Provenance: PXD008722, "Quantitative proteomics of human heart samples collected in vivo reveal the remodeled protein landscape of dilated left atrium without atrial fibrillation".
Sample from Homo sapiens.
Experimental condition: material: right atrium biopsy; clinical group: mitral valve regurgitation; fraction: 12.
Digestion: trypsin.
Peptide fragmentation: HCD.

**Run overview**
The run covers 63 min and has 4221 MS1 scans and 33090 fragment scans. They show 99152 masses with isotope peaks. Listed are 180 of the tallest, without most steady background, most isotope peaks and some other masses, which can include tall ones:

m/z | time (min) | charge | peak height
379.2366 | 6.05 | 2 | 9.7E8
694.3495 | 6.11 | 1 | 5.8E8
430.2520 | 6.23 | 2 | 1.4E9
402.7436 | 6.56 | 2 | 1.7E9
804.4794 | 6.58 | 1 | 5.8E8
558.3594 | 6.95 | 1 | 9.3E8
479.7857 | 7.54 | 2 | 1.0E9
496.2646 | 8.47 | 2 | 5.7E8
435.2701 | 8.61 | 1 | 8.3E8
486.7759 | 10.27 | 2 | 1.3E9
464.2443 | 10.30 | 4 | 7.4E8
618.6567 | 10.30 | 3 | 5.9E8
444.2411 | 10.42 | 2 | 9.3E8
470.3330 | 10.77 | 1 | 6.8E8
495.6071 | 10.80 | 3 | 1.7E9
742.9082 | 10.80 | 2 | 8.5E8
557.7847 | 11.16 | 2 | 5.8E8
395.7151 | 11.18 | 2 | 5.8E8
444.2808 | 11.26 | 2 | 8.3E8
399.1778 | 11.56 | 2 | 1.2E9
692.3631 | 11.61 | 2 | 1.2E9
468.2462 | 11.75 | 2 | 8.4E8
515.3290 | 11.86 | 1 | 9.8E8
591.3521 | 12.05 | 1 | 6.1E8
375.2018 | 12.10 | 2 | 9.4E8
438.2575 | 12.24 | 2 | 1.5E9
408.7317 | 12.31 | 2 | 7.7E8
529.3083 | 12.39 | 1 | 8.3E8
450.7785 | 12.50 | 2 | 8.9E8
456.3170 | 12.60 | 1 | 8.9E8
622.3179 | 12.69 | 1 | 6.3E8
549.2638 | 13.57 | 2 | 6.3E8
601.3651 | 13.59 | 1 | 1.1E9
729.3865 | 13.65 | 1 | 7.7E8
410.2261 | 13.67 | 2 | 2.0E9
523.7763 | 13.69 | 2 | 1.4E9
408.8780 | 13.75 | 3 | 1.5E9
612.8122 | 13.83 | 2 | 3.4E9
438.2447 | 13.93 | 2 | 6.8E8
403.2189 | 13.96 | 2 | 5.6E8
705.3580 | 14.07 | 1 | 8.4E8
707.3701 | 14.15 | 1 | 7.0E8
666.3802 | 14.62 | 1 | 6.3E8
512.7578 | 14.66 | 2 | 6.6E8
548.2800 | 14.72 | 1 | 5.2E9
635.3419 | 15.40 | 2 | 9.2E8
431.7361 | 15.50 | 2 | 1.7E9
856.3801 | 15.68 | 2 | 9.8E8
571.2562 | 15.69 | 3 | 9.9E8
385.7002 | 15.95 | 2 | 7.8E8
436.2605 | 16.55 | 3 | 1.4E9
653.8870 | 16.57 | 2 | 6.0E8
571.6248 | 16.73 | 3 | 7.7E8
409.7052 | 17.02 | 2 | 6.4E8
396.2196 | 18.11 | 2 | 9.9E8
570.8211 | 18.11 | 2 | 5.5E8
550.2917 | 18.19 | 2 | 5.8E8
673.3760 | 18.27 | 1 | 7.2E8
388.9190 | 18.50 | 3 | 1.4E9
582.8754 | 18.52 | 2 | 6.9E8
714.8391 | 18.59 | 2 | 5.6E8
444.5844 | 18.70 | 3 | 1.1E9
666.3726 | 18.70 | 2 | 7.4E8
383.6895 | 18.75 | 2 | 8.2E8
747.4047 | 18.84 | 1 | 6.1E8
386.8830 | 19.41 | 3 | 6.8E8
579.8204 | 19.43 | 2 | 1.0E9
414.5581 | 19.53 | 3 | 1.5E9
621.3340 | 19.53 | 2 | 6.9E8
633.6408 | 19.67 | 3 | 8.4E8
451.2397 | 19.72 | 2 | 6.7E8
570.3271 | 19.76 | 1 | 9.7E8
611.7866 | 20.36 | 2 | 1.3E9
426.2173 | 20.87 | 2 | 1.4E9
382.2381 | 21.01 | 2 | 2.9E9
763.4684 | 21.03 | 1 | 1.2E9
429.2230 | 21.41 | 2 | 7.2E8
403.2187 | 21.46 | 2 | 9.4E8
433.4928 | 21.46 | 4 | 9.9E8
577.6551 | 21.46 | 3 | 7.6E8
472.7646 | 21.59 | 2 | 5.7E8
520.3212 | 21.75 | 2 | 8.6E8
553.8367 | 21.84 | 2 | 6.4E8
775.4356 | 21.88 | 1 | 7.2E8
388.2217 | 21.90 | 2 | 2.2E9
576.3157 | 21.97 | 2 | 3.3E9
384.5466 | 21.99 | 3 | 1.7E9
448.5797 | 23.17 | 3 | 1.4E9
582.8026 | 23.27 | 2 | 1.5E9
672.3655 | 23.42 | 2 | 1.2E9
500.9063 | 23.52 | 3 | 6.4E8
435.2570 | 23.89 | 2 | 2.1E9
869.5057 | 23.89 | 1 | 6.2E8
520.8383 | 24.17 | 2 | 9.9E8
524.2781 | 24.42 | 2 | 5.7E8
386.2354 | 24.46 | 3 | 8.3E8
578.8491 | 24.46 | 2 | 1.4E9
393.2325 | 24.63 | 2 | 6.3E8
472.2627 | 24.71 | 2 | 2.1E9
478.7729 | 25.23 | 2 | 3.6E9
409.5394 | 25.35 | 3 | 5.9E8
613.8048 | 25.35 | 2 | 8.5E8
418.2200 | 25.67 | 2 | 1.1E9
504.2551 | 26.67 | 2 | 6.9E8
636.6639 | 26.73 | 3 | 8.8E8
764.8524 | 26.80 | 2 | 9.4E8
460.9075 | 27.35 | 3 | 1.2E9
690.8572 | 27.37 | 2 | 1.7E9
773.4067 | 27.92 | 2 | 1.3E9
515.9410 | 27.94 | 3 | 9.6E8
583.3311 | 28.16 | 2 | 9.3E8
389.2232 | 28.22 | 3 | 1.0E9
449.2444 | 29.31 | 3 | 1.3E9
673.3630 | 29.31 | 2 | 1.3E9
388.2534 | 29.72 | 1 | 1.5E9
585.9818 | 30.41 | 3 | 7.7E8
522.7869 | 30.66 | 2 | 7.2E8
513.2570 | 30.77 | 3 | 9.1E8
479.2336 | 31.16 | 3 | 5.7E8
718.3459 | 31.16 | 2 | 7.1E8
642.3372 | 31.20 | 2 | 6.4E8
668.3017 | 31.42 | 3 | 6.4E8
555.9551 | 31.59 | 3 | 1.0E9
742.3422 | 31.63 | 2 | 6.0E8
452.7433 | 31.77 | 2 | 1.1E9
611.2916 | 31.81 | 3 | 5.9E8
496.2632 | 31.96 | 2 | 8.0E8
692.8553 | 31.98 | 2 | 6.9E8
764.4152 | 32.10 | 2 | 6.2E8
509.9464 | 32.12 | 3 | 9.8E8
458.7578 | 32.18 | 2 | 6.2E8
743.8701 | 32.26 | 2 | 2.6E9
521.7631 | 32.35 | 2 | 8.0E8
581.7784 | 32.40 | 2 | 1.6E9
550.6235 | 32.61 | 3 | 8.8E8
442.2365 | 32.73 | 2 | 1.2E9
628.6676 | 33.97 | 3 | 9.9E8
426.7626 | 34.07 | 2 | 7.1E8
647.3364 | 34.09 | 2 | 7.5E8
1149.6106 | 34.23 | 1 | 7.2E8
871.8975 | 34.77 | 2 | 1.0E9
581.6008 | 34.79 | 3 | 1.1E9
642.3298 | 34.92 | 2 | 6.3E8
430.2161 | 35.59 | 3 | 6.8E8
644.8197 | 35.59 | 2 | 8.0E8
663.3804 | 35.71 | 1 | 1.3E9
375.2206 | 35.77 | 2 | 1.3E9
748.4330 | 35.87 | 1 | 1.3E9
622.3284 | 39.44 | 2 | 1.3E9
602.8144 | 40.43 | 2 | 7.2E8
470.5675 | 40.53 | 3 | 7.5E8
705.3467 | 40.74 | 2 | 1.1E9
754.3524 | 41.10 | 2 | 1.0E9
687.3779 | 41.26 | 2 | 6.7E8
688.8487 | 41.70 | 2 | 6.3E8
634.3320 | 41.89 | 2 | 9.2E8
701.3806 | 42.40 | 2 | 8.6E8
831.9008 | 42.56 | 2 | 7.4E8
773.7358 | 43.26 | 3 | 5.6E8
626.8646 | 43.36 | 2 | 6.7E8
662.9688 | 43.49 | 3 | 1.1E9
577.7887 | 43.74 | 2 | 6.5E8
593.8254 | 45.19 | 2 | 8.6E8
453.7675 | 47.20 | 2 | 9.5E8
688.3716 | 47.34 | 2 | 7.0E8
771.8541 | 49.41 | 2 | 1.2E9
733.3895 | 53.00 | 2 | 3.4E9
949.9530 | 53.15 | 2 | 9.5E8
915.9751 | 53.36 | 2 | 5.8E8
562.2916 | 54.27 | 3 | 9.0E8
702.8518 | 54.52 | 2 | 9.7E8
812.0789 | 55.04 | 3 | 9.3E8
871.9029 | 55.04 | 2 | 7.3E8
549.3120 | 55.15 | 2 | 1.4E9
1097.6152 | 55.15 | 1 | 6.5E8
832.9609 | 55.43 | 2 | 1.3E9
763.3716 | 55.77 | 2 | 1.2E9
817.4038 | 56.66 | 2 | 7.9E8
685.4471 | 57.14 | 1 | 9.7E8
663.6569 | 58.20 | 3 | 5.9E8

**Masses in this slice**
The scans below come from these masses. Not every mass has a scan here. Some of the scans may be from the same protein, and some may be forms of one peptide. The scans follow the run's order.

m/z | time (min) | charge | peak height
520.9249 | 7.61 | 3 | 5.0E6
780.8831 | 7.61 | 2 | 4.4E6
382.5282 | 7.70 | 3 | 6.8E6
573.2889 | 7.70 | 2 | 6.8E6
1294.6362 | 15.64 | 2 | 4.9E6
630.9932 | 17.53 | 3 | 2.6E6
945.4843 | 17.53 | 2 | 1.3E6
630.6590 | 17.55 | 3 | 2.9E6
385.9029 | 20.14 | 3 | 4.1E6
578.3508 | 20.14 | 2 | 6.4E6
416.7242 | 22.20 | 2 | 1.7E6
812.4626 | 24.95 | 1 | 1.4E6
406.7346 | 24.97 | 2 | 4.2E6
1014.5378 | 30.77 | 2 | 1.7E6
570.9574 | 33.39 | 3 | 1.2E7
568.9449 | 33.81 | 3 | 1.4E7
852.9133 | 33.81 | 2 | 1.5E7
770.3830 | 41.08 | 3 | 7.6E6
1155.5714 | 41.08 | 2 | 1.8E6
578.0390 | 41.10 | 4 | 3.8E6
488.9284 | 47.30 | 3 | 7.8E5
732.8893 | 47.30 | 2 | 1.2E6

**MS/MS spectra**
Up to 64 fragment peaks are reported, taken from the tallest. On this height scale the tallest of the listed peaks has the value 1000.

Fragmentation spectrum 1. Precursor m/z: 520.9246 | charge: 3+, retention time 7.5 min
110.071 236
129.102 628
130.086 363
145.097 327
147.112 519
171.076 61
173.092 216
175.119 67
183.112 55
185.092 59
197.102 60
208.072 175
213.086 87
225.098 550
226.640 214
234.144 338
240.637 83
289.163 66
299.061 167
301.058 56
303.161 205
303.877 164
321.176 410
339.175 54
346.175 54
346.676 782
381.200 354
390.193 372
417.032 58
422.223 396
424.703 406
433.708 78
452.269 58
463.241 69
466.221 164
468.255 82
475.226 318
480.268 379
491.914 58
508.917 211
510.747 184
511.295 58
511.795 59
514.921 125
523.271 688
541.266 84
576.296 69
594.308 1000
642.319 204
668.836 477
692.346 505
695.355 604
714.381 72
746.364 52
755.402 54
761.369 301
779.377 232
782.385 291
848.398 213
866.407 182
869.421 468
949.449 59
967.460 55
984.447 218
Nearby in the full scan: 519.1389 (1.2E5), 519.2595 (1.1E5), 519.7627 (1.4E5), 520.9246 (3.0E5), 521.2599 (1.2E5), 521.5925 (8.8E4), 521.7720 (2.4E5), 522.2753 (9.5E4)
Fragment matches: y1 (147.112), y2 (234.144), y3 (321.176), y4 (422.223), y5 (523.271), y6 (594.308), y7 (695.355), y8 (782.385), y9 (869.421), y10 (984.447), y13^2 (668.836), y14^3 (491.914), b2 (225.098), b3 (381.200), b4 (480.268), b4^2 (240.637), b5^2 (289.163), b6 (692.346), b6^2 (346.676), b7 (779.377), b7^2 (390.193), b8 (866.407), b8^2 (433.708), b9 (967.460), y1-18 (129.102), y1-17 (130.086), y6-18 (576.296), y7-18^2 (339.175), b4-17 (463.241), b7-18 (761.369), b8-18 (848.398), b8-18^2 (424.703), b9-18 (949.449), b9-18^2 (475.226), b10-18^2 (510.747), a2 (197.102), a4 (452.269), parent-18^3 (514.921), TA-28 internal (145.097), TA internal (173.092), PD-28 internal (185.092), PD internal (213.086), RVPD internal (468.255), immonium H (110.071)
Matches: {"SHRVPDSSTATTSSK": 0.99}

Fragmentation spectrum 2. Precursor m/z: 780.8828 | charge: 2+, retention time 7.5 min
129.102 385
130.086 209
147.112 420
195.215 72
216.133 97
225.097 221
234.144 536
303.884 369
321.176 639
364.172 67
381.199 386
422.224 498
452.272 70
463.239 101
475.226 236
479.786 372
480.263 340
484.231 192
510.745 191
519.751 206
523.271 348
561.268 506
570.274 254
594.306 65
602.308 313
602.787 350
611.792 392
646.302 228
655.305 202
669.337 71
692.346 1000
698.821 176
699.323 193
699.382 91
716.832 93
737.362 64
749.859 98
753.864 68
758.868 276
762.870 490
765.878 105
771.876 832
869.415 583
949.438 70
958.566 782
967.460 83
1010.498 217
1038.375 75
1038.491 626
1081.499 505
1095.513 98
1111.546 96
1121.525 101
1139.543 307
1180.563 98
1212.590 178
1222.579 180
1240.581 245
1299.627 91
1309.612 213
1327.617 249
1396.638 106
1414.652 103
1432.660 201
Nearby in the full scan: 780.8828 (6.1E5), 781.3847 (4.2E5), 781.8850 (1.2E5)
Same neutral mass as scan 1, in a different charge state and at about the same time. Recurring here: scan 1's b9, y1, y2, y3, y4, y5, y6 and y9.
Fragment matches: y1 (147.112), y2 (234.144), y3 (321.176), y4 (422.224), y5 (523.271), y6 (594.306), y9 (869.415), y11 (1081.499), y12 (1180.563), y14^2 (737.362), b2 (225.097), b3 (381.199), b4 (480.263), b6 (692.346), b9 (967.460), b9^2 (484.231), b10 (1038.491), b10^2 (519.751), b11 (1139.543), b11^2 (570.274), b12 (1240.581), b13 (1327.617), b14 (1414.652), y1-18 (129.102), y1-17 (130.086), y2-18 (216.133), b3-17 (364.172), b4-17 (463.239), b9-18 (949.438), b9-18^2 (475.226), b10-18^2 (510.745), b11-18 (1121.525), b11-18^2 (561.268), b12-18 (1222.579), b12-18^2 (611.792), b13-18 (1309.612), b13-18^2 (655.305), b14-18 (1396.638), b14-18^2 (698.821), b14-17^2 (699.323), a4 (452.272), a10 (1010.498), a11 (1111.546), a12 (1212.590), a13 (1299.627), parent-18^2 (771.876)
Matches: {"SHRVPDSSTATTSSK": 0.99}

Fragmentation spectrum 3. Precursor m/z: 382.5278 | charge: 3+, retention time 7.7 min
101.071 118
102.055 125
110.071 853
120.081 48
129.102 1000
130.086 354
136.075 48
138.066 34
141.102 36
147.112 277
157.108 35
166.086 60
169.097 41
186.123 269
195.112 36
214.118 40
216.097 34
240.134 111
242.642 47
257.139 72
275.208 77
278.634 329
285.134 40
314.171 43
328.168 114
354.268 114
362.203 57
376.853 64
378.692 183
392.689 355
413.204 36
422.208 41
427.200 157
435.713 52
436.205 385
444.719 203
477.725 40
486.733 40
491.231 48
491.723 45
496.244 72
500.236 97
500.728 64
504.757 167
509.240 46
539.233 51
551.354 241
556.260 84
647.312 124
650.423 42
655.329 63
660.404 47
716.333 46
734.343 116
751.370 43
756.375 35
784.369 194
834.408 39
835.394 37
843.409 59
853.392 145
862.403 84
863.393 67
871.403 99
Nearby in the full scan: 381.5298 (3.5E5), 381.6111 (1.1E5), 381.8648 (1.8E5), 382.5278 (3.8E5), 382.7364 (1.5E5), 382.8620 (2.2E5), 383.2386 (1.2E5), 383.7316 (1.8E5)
Fragment matches: y1 (147.112), y3 (362.203), y8^2 (504.757), b2 (285.134), b4 (556.260), b4^2 (278.634), b5 (655.329), b5^2 (328.168), b6 (784.369), b6^2 (392.689), b7 (871.403), b7^2 (436.205), b8^2 (500.236), y1-18 (129.102), y1-17 (130.086), y8-17^2 (496.244), b4-17 (539.233), b7-18 (853.392), b7-18^2 (427.200), b8-18^2 (491.231), b8-17^2 (491.723), a2 (257.139), a6 (756.375), a7 (843.409), parent-17^3 (376.853), SQ internal (216.097), immonium Q (101.071), immonium E (102.055), immonium H (110.071), immonium F (120.081)
Matches: {"HFRDVESQK": 0.99}

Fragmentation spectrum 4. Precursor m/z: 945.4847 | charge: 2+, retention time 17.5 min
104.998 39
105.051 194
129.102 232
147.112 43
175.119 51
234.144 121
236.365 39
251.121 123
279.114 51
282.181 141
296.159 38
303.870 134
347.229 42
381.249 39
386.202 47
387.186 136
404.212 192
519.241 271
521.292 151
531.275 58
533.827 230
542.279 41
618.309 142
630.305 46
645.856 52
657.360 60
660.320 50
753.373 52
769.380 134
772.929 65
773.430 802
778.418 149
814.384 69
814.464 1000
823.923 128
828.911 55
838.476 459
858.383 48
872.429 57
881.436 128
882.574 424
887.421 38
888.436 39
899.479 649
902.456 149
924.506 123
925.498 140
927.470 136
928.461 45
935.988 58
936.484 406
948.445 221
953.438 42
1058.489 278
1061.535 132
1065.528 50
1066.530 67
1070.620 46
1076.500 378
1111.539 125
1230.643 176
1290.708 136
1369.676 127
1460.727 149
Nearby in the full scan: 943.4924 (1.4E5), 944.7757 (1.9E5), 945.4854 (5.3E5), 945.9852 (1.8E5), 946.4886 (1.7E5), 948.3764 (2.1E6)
Fragment matches: y1 (147.112), y2 (234.144), y3 (347.229), y5 (521.292), y8 (814.464), y10 (1070.620), y11 (1230.643), y13 (1460.727), y15^2 (823.923), y16^2 (881.436), b5 (531.275), b6 (660.320), b8 (948.445), b9 (1076.500), b12 (1369.676), b15^2 (828.911), b16^2 (872.429), y1-18 (129.102), y9-18 (924.506), y9-17 (925.498), b9-18 (1058.489), parent-18^2 (936.484)
Matches: {"KDSVTEC(cam)KQPPVSSLSK": 0.99}

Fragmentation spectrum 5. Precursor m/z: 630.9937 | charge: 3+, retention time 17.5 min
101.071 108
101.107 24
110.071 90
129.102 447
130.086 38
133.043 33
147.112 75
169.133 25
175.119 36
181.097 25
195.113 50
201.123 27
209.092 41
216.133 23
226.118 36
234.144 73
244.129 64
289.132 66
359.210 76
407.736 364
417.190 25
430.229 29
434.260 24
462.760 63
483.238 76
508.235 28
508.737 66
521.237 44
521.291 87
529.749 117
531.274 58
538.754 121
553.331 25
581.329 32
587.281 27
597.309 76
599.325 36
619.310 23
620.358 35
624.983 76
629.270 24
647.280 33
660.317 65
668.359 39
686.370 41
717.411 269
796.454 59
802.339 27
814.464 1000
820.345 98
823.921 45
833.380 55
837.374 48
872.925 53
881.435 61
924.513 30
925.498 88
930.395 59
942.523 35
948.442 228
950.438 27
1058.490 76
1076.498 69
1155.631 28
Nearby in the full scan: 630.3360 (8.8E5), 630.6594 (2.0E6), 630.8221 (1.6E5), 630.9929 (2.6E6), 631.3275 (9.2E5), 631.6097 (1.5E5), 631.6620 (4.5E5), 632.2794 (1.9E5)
Fragment matches: y1 (147.112), y2 (234.144), y4 (434.260), y5 (521.291), y6 (620.358), y7 (717.411), y7^2 (359.210), y8 (814.464), y8^2 (407.736), y9 (942.523), y15^2 (823.921), y16^2 (881.435), b2 (244.129), b4 (430.229), b5 (531.274), b6 (660.317), b7 (820.345), b8 (948.442), b9 (1076.498), b9^2 (538.754), b10^2 (587.281), y1-18 (129.102), y1-17 (130.086), y8-18 (796.454), y9-18 (924.513), y9-17 (925.498), y9-18^2 (462.760), y16-17^2 (872.925), b2-18 (226.118), b7-18 (802.339), b9-18 (1058.490), b9-18^2 (529.749), a1 (101.107), a2 (216.133), parent-17^3 (624.983), PP internal (195.113), VT internal (201.123), C(cam)K internal (289.132), C(cam)KQ internal (417.190), PPVSSL internal (581.329), immonium Q (101.071), immonium C(cam) (133.043)
Matches: {"KDSVTEC(cam)KQPPVSSLSK with an M+1 precursor": 0.99}

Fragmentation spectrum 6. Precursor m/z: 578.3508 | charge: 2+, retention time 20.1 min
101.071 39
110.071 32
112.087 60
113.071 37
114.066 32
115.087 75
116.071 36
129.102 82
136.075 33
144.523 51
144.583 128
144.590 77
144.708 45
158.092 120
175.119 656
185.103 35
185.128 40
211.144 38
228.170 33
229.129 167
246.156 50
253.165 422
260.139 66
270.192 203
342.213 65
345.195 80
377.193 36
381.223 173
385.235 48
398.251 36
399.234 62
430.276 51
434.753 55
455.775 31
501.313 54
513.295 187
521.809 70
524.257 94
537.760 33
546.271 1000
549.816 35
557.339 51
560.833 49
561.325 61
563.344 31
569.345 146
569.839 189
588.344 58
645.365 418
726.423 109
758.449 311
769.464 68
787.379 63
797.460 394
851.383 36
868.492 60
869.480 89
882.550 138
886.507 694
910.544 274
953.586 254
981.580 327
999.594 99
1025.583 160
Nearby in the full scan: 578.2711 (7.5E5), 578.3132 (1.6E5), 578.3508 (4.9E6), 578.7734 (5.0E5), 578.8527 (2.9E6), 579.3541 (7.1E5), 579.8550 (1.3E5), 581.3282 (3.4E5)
Fragment matches: y1 (175.119), y2 (246.156), y4 (430.276), y5 (501.313), y6 (588.344), y7 (645.365), y8 (758.449), y9 (886.507), y10^2 (521.809), b2 (270.192), b3 (398.251), b7 (726.423), b8 (797.460), b8^2 (399.234), b9 (910.544), b9^2 (455.775), b10 (981.580), y1-17 (158.092), y2-17 (229.129), y3-17 (342.213), y9-18 (868.492), y9-17 (869.480), y9-18^2 (434.753), y10-17 (1025.583), y10-17^2 (513.295), b2-17 (253.165), b3-17 (381.223), a8 (769.464), a9 (882.550), a10 (953.586), parent-18^2 (569.345), parent-17^2 (569.839), AL internal (185.128), immonium Q (101.071), immonium R-17 (112.087)
Matches: {"IRQLGSAALAR": 0.99}

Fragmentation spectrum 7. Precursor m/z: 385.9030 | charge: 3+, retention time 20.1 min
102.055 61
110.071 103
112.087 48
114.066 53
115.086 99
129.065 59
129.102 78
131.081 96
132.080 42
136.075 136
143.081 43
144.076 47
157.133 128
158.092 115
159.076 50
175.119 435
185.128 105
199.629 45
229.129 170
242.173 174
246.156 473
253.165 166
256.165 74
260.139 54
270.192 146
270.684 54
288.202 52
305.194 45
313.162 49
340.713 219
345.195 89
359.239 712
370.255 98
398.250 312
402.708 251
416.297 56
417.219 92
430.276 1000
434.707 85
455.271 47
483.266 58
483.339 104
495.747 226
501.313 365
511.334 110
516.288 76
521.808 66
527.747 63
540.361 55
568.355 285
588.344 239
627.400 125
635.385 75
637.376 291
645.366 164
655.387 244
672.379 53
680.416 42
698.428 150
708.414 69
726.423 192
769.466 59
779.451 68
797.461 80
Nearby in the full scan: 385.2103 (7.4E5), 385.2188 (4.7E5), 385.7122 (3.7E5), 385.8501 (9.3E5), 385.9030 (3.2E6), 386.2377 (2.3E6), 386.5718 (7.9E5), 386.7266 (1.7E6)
Same neutral mass as scan 6, in a different charge state and at about the same time. Shared peaks include that scan's b8, y1, y2, y4, y5, y6, y7 and y10^2.
Fragment matches: y1 (175.119), y2 (246.156), y3 (359.239), y4 (430.276), y5 (501.313), y6 (588.344), y7 (645.366), y10^2 (521.808), b2 (270.192), b3 (398.250), b3^2 (199.629), b4 (511.334), b5 (568.355), b6 (655.387), b7 (726.423), b8 (797.461), y1-17 (158.092), y2-17 (229.129), b2-17 (253.165), b6-18 (637.376), b7-18 (708.414), b8-18 (779.451), a3 (370.255), a4 (483.339), a5 (540.361), a7 (698.428), a8 (769.466), AA-28 internal (115.086), SA-28 internal (131.081), AA internal (143.081), AL-28 internal (157.133), SA internal (159.076), AL internal (185.128), AAL internal (256.165), RQLG internal (455.271), immonium R-17 (112.087)
Matches: {"IRQLGSAALAR": 0.99}

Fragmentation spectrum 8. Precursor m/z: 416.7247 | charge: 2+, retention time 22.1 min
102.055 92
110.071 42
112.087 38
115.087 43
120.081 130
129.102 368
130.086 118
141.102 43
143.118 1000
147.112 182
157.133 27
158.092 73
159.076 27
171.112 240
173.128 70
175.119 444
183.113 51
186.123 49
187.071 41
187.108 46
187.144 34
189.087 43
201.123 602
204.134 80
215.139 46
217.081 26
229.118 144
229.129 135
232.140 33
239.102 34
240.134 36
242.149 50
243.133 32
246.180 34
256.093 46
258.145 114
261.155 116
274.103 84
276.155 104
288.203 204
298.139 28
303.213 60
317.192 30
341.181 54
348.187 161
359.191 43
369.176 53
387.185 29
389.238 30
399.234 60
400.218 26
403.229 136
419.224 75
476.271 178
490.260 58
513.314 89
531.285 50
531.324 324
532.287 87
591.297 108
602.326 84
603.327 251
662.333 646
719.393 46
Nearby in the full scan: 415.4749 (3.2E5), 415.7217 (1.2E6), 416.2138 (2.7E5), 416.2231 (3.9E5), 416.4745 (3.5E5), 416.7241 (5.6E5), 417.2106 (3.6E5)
Fragment matches: y1 (147.112), y2 (276.155), y3 (389.238), y4 (476.271), y5 (591.297), y6 (662.333), b2 (171.112), b3 (242.149), y1-18 (129.102), y1-17 (130.086), y2-18 (258.145), a2 (143.118), ADS-18 internal (256.093), ADS internal (274.103), IADS internal (387.185), immonium E (102.055)
Matches: {"GIADSLEK": 0.99}

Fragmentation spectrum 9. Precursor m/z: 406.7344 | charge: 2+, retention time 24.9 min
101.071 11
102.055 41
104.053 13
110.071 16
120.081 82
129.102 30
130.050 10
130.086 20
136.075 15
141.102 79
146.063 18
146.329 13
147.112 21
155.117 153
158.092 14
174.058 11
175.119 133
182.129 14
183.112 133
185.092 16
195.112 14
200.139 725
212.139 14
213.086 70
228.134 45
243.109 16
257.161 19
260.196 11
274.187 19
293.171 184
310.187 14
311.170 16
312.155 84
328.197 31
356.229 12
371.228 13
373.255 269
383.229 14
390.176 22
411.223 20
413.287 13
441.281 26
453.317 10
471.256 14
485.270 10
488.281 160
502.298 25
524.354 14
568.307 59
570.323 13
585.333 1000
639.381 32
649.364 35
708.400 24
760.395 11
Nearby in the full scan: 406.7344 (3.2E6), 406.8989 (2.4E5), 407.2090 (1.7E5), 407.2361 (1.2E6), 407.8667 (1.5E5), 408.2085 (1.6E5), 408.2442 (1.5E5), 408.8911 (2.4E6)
Fragment matches: y1 (175.119), y2 (274.187), y3 (373.255), y4 (488.281), y5 (585.333), y5^2 (293.171), b2 (228.134), y1-17 (158.092), y2-17 (257.161), y3-17 (356.229), y4-17 (471.256), y5-17 (568.307), a2 (200.139), PD-28 internal (185.092), PD internal (213.086), PDV internal (312.155), PDVV internal (411.223)
Matches: {"NIPDVVR": 0.90}

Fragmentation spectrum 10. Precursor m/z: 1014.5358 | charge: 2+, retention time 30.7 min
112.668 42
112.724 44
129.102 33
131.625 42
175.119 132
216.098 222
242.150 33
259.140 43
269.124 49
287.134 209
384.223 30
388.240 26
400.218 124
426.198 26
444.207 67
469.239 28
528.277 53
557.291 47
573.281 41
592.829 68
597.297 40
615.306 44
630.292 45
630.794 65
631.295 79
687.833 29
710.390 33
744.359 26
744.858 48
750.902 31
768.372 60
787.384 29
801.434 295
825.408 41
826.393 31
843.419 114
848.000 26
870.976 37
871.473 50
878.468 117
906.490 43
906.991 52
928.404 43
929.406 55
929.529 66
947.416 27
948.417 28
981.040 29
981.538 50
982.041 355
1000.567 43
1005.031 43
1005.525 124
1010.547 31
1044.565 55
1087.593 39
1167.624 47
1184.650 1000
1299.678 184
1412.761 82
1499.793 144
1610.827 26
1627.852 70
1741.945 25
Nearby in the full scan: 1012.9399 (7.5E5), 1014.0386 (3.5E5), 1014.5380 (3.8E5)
Fragment matches: y1 (175.119), y6 (801.434), y7 (929.529), y8 (1000.567), y9 (1087.593), y10 (1184.650), y10^2 (592.829), y11 (1299.678), y12 (1412.761), y13 (1499.793), y14 (1627.852), y15^2 (870.976), y16^2 (906.490), b2 (216.098), b3 (287.134), b4 (400.218), b5 (528.277), b6 (615.306), b8 (843.419), y10-17 (1167.624), y14-17 (1610.827), b3-18 (269.124), b6-18 (597.297), b8-18 (825.408), b8-17 (826.393), a3 (259.140), parent-18^2 (1005.031), parent-17^2 (1005.525), LQ internal (242.150), PSAK internal (384.223), QSLD internal (444.207), y15^2+i (871.473), y16^2+i (906.991)
Matches: {"NTALQSLDPSAKPSQWKR with an M+1 precursor": 0.99}

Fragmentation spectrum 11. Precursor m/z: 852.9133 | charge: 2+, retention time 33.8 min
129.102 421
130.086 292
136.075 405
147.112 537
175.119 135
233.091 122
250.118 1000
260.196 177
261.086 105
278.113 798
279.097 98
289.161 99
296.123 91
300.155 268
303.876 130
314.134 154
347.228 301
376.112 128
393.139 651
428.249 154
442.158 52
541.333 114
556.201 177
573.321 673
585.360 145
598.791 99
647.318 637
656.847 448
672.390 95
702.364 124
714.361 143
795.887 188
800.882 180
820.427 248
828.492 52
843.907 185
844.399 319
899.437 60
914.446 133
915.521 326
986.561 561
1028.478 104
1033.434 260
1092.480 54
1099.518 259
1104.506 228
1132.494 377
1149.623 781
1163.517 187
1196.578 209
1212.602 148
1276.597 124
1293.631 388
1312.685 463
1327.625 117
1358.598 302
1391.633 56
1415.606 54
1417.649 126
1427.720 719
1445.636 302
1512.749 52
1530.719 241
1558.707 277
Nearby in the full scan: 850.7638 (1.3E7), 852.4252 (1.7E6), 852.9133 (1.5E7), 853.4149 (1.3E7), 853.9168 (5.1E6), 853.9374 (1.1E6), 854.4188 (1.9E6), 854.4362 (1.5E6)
Fragment matches: y1 (147.112), y2 (260.196), y3 (347.228), y5 (573.321), y6 (672.390), y7 (828.492), y8 (915.521), y9 (986.561), y10 (1149.623), y11 (1312.685), y11^2 (656.847), y12 (1427.720), y12^2 (714.361), y13^2 (795.887), b2 (278.113), b3 (393.139), b4 (556.201), b8 (1033.434), b9 (1132.494), b11 (1358.598), b12 (1445.636), b13 (1558.707), y1-18 (129.102), y1-17 (130.086), b2-17 (261.086), b3-17 (376.112), a2 (250.118), a9 (1104.506), a13 (1530.719), parent-18^2 (843.907), parent-17^2 (844.399), YD internal (279.097), PES-18 internal (296.123), PES internal (314.134), YDY internal (442.158), immonium Y (136.075)
Matches: {"NYDYYASRVPESIK": 0.99}
Probable second peptide in the scan: IADLPPANPDHIGGYR [z=2] - y1 (175.119), b3 (300.155), y6 (702.364), y8 (914.446), y10 (1099.518), y11 (1196.578), y12 (1293.631)

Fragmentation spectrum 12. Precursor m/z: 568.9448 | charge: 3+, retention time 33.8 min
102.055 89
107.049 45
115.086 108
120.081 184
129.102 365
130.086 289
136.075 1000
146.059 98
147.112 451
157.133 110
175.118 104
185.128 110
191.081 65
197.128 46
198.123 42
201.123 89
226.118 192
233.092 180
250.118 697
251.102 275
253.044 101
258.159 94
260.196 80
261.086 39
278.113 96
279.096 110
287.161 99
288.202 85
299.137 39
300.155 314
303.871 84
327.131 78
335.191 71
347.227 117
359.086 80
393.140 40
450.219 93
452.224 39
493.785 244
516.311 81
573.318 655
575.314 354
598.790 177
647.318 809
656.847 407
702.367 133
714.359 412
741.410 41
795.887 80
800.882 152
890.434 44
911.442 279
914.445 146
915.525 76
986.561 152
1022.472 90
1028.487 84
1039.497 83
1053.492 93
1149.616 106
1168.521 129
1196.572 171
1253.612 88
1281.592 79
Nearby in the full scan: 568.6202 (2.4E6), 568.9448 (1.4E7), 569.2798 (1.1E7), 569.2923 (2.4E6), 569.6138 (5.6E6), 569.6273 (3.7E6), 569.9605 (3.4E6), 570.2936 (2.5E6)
The same neutral mass as scan 11, at another charge and at about the same time. Recurring here: scan 11's y3, y5, y8, y9, y10, y11^2, y12^2 and y13^2.
Fragment matches: y1 (147.112), y2 (260.196), y3 (347.227), y5 (573.318), y5^2 (287.161), y8 (915.525), y9 (986.561), y9^2 (493.785), y10 (1149.616), y10^2 (575.314), y11^2 (656.847), y12^2 (714.359), y13^2 (795.887), b2 (278.113), b3 (393.140), y1-18 (129.102), y1-17 (130.086), b2-17 (261.086), a2 (250.118), VP internal (197.128), SI internal (201.123), YD-28 internal (251.102), YD internal (279.096), YY-28 internal (299.137), YY internal (327.131), immonium E (102.055), immonium Y (136.075)
Matches: {"NYDYYASRVPESIK": 0.99}
Probable second peptide in the scan: IADLPPANPDHIGGYR [z=3] - y1 (175.118), b2 (185.128), b3 (300.155), y4 (452.224), y6 (702.367), y8 (914.445), y9 (1028.487), y11 (1196.572)

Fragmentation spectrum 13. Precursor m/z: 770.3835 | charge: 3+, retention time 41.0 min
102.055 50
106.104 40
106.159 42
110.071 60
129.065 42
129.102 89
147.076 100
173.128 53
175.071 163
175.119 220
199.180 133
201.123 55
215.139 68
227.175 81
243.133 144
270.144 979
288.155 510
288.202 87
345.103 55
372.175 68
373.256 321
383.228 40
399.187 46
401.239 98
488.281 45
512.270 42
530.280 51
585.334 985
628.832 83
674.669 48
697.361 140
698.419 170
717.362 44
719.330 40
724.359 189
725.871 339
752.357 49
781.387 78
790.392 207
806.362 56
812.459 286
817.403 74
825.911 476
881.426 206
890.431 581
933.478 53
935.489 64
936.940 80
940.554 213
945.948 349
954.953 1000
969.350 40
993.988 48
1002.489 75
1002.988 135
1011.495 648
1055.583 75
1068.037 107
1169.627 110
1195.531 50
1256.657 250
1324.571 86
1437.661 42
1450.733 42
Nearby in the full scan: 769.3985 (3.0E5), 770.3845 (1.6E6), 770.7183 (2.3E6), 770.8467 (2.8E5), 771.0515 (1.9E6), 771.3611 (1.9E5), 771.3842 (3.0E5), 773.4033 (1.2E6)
Against scan 9, this peptide measures about 1496.67 Da heavier. The peaks in common include scan 9's y1, y3, y4 and y5.
Fragment matches: y1 (175.119), y3 (373.256), y4 (488.281), y5 (585.334), y6 (698.419), y7 (812.459), y8 (940.554), y9 (1055.583), y10 (1169.627), y11 (1256.657), y11^2 (628.832), y12^2 (697.361), y13 (1450.733), y13^2 (725.871), y14^2 (790.392), y15^2 (825.911), y16^2 (890.431), y17^2 (954.953), y18^2 (1011.495), y18^3 (674.669), b2 (175.071), b3 (288.155), b4 (401.239), b5 (530.280), b15^2 (806.362), y13-17^2 (717.362), y14-18^2 (781.387), y15-17^2 (817.403), y16-18^2 (881.426), y17-18^2 (945.948), y18-18^2 (1002.489), y18-17^2 (1002.988), b3-18 (270.144), b4-18 (383.228), b5-18 (512.270), a2 (147.076), SL-28 internal (173.128), LL-28 internal (199.180), SL internal (201.123), LE-28 internal (215.139), LL internal (227.175), LE internal (243.133), LEE internal (372.175), immonium E (102.055), immonium H (110.071)
Matches: {"SSLLEEAEGHSNDKNIPDVVR": 0.99}

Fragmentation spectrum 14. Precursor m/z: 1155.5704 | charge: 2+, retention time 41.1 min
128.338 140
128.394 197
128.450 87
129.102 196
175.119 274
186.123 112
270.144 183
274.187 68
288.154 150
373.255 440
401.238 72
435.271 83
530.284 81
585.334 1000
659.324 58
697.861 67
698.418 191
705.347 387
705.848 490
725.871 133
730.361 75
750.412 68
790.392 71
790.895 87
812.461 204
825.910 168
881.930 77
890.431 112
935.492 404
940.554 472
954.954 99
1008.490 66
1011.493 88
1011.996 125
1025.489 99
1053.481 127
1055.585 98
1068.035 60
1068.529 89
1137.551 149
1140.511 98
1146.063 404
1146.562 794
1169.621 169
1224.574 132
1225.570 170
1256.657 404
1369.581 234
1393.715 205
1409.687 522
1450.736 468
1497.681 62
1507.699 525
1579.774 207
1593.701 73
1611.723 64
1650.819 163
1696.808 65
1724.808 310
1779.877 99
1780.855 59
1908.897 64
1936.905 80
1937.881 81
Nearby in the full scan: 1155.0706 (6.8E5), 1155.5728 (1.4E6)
Fragment matches: y1 (175.119), y2 (274.187), y3 (373.255), y5 (585.334), y6 (698.418), y7 (812.461), y8 (940.554), y9 (1055.585), y10 (1169.621), y11 (1256.657), y12 (1393.715), y13 (1450.736), y13^2 (725.871), y14 (1579.774), y14^2 (790.392), y15 (1650.819), y15^2 (825.910), y16^2 (890.431), y17 (1908.897), y17^2 (954.954), y18^2 (1011.493), b3 (288.154), b4 (401.238), b5 (530.284), b6 (659.324), b7 (730.361), b10 (1053.481), b11 (1140.511), b13 (1369.581), b14 (1497.681), b15 (1611.723), b16 (1724.808), b3-18 (270.144), b15-18 (1593.701), a10 (1025.489), a16 (1696.808), parent-18^2 (1146.063), parent-17^2 (1146.562), y14^2+i (790.895), y18^2+i (1011.996)
Matches: {"SSLLEEAEGHSNDKNIPDVVR with an M+1 precursor": 0.99}

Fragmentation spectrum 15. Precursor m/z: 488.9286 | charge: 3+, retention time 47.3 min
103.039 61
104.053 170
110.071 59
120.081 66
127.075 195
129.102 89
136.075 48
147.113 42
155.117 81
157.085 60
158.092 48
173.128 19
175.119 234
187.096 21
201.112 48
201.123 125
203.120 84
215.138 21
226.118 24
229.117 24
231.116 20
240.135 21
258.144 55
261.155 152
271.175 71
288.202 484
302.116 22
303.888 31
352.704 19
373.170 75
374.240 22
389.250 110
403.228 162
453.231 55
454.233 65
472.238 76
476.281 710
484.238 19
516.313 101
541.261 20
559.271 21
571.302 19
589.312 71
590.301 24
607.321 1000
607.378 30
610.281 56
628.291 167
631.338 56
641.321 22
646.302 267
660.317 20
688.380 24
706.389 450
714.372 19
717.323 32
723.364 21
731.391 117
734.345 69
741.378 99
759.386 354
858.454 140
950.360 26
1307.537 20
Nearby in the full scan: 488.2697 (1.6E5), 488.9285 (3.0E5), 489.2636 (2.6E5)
Fragment matches: y1 (175.119), y2 (288.202), y3 (389.250), y4 (476.281), y5 (607.321), y6 (706.389), b2 (258.144), b3 (373.170), b4 (472.238), b5 (559.271), b6 (646.302), b7 (759.386), b8 (858.454), y1-17 (158.092), y2-17 (271.175), y5-18 (589.312), y6-18 (688.380), b2-18 (240.135), b4-18 (454.233), b5-18 (541.261), b6-18 (628.291), b7-18 (741.378), a7 (731.391), SI-28 internal (173.128), SI internal (201.123), VM-28 internal (203.120), TL internal (215.138), VM internal (231.116), immonium M (104.053)
Matches: {"KEDVSSIVMSTLR": 0.99}

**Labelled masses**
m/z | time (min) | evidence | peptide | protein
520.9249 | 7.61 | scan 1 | SHRVPDSSTATTSSK | SPHKAP
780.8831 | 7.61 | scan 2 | SHRVPDSSTATTSSK | SPHKAP
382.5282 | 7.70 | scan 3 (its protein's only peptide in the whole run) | HFRDVESQK | LSM12 (rests on one peptide)
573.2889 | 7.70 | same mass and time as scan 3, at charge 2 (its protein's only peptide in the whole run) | HFRDVESQK | LSM12 (rests on one peptide)
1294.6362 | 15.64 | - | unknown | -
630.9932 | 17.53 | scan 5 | KDSVTEC(cam)KQPPVSSLSK with an M+1 precursor | SPHKAP
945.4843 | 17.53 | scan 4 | KDSVTEC(cam)KQPPVSSLSK | SPHKAP
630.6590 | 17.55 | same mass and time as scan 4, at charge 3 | KDSVTEC(cam)KQPPVSSLSK | SPHKAP
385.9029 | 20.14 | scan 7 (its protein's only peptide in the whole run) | IRQLGSAALAR | ARFGAP2 (rests on one peptide)
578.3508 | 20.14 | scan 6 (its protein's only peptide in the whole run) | IRQLGSAALAR | ARFGAP2 (rests on one peptide)
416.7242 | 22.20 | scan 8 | GIADSLEK | SYNE1
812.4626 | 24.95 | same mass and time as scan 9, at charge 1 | NIPDVVR | SPHKAP
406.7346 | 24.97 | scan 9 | NIPDVVR | SPHKAP
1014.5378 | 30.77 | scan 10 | NTALQSLDPSAKPSQWKR with an M+1 precursor | SPHKAP
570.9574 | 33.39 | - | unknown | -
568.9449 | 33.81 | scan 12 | NYDYYASRVPESIK | BPNT1
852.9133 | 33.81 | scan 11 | NYDYYASRVPESIK | BPNT1
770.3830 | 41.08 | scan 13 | SSLLEEAEGHSNDKNIPDVVR | SPHKAP
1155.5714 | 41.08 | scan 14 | SSLLEEAEGHSNDKNIPDVVR with an M+1 precursor | SPHKAP
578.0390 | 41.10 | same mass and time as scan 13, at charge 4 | SSLLEEAEGHSNDKNIPDVVR | SPHKAP
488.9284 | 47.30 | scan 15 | KEDVSSIVMSTLR | SYNE1
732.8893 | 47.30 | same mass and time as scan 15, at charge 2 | KEDVSSIVMSTLR | SYNE1

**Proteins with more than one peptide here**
- Scans 1, 2, 4, 5, 9, 10, 13 and 14: 5 peptides of A-kinase anchor protein SPHKAP (SPHKAP, Q2M3C7). These scans cover residues 293-310, 817-831, 1373-1389 and 1450-1470 of its 1700 residues.
- Scans 8 and 15: 2 peptides of Nesprin-1 (SYNE1, Q8NF91). These scans cover residues 7093-7105 and 7681-7688 of its 8797 residues.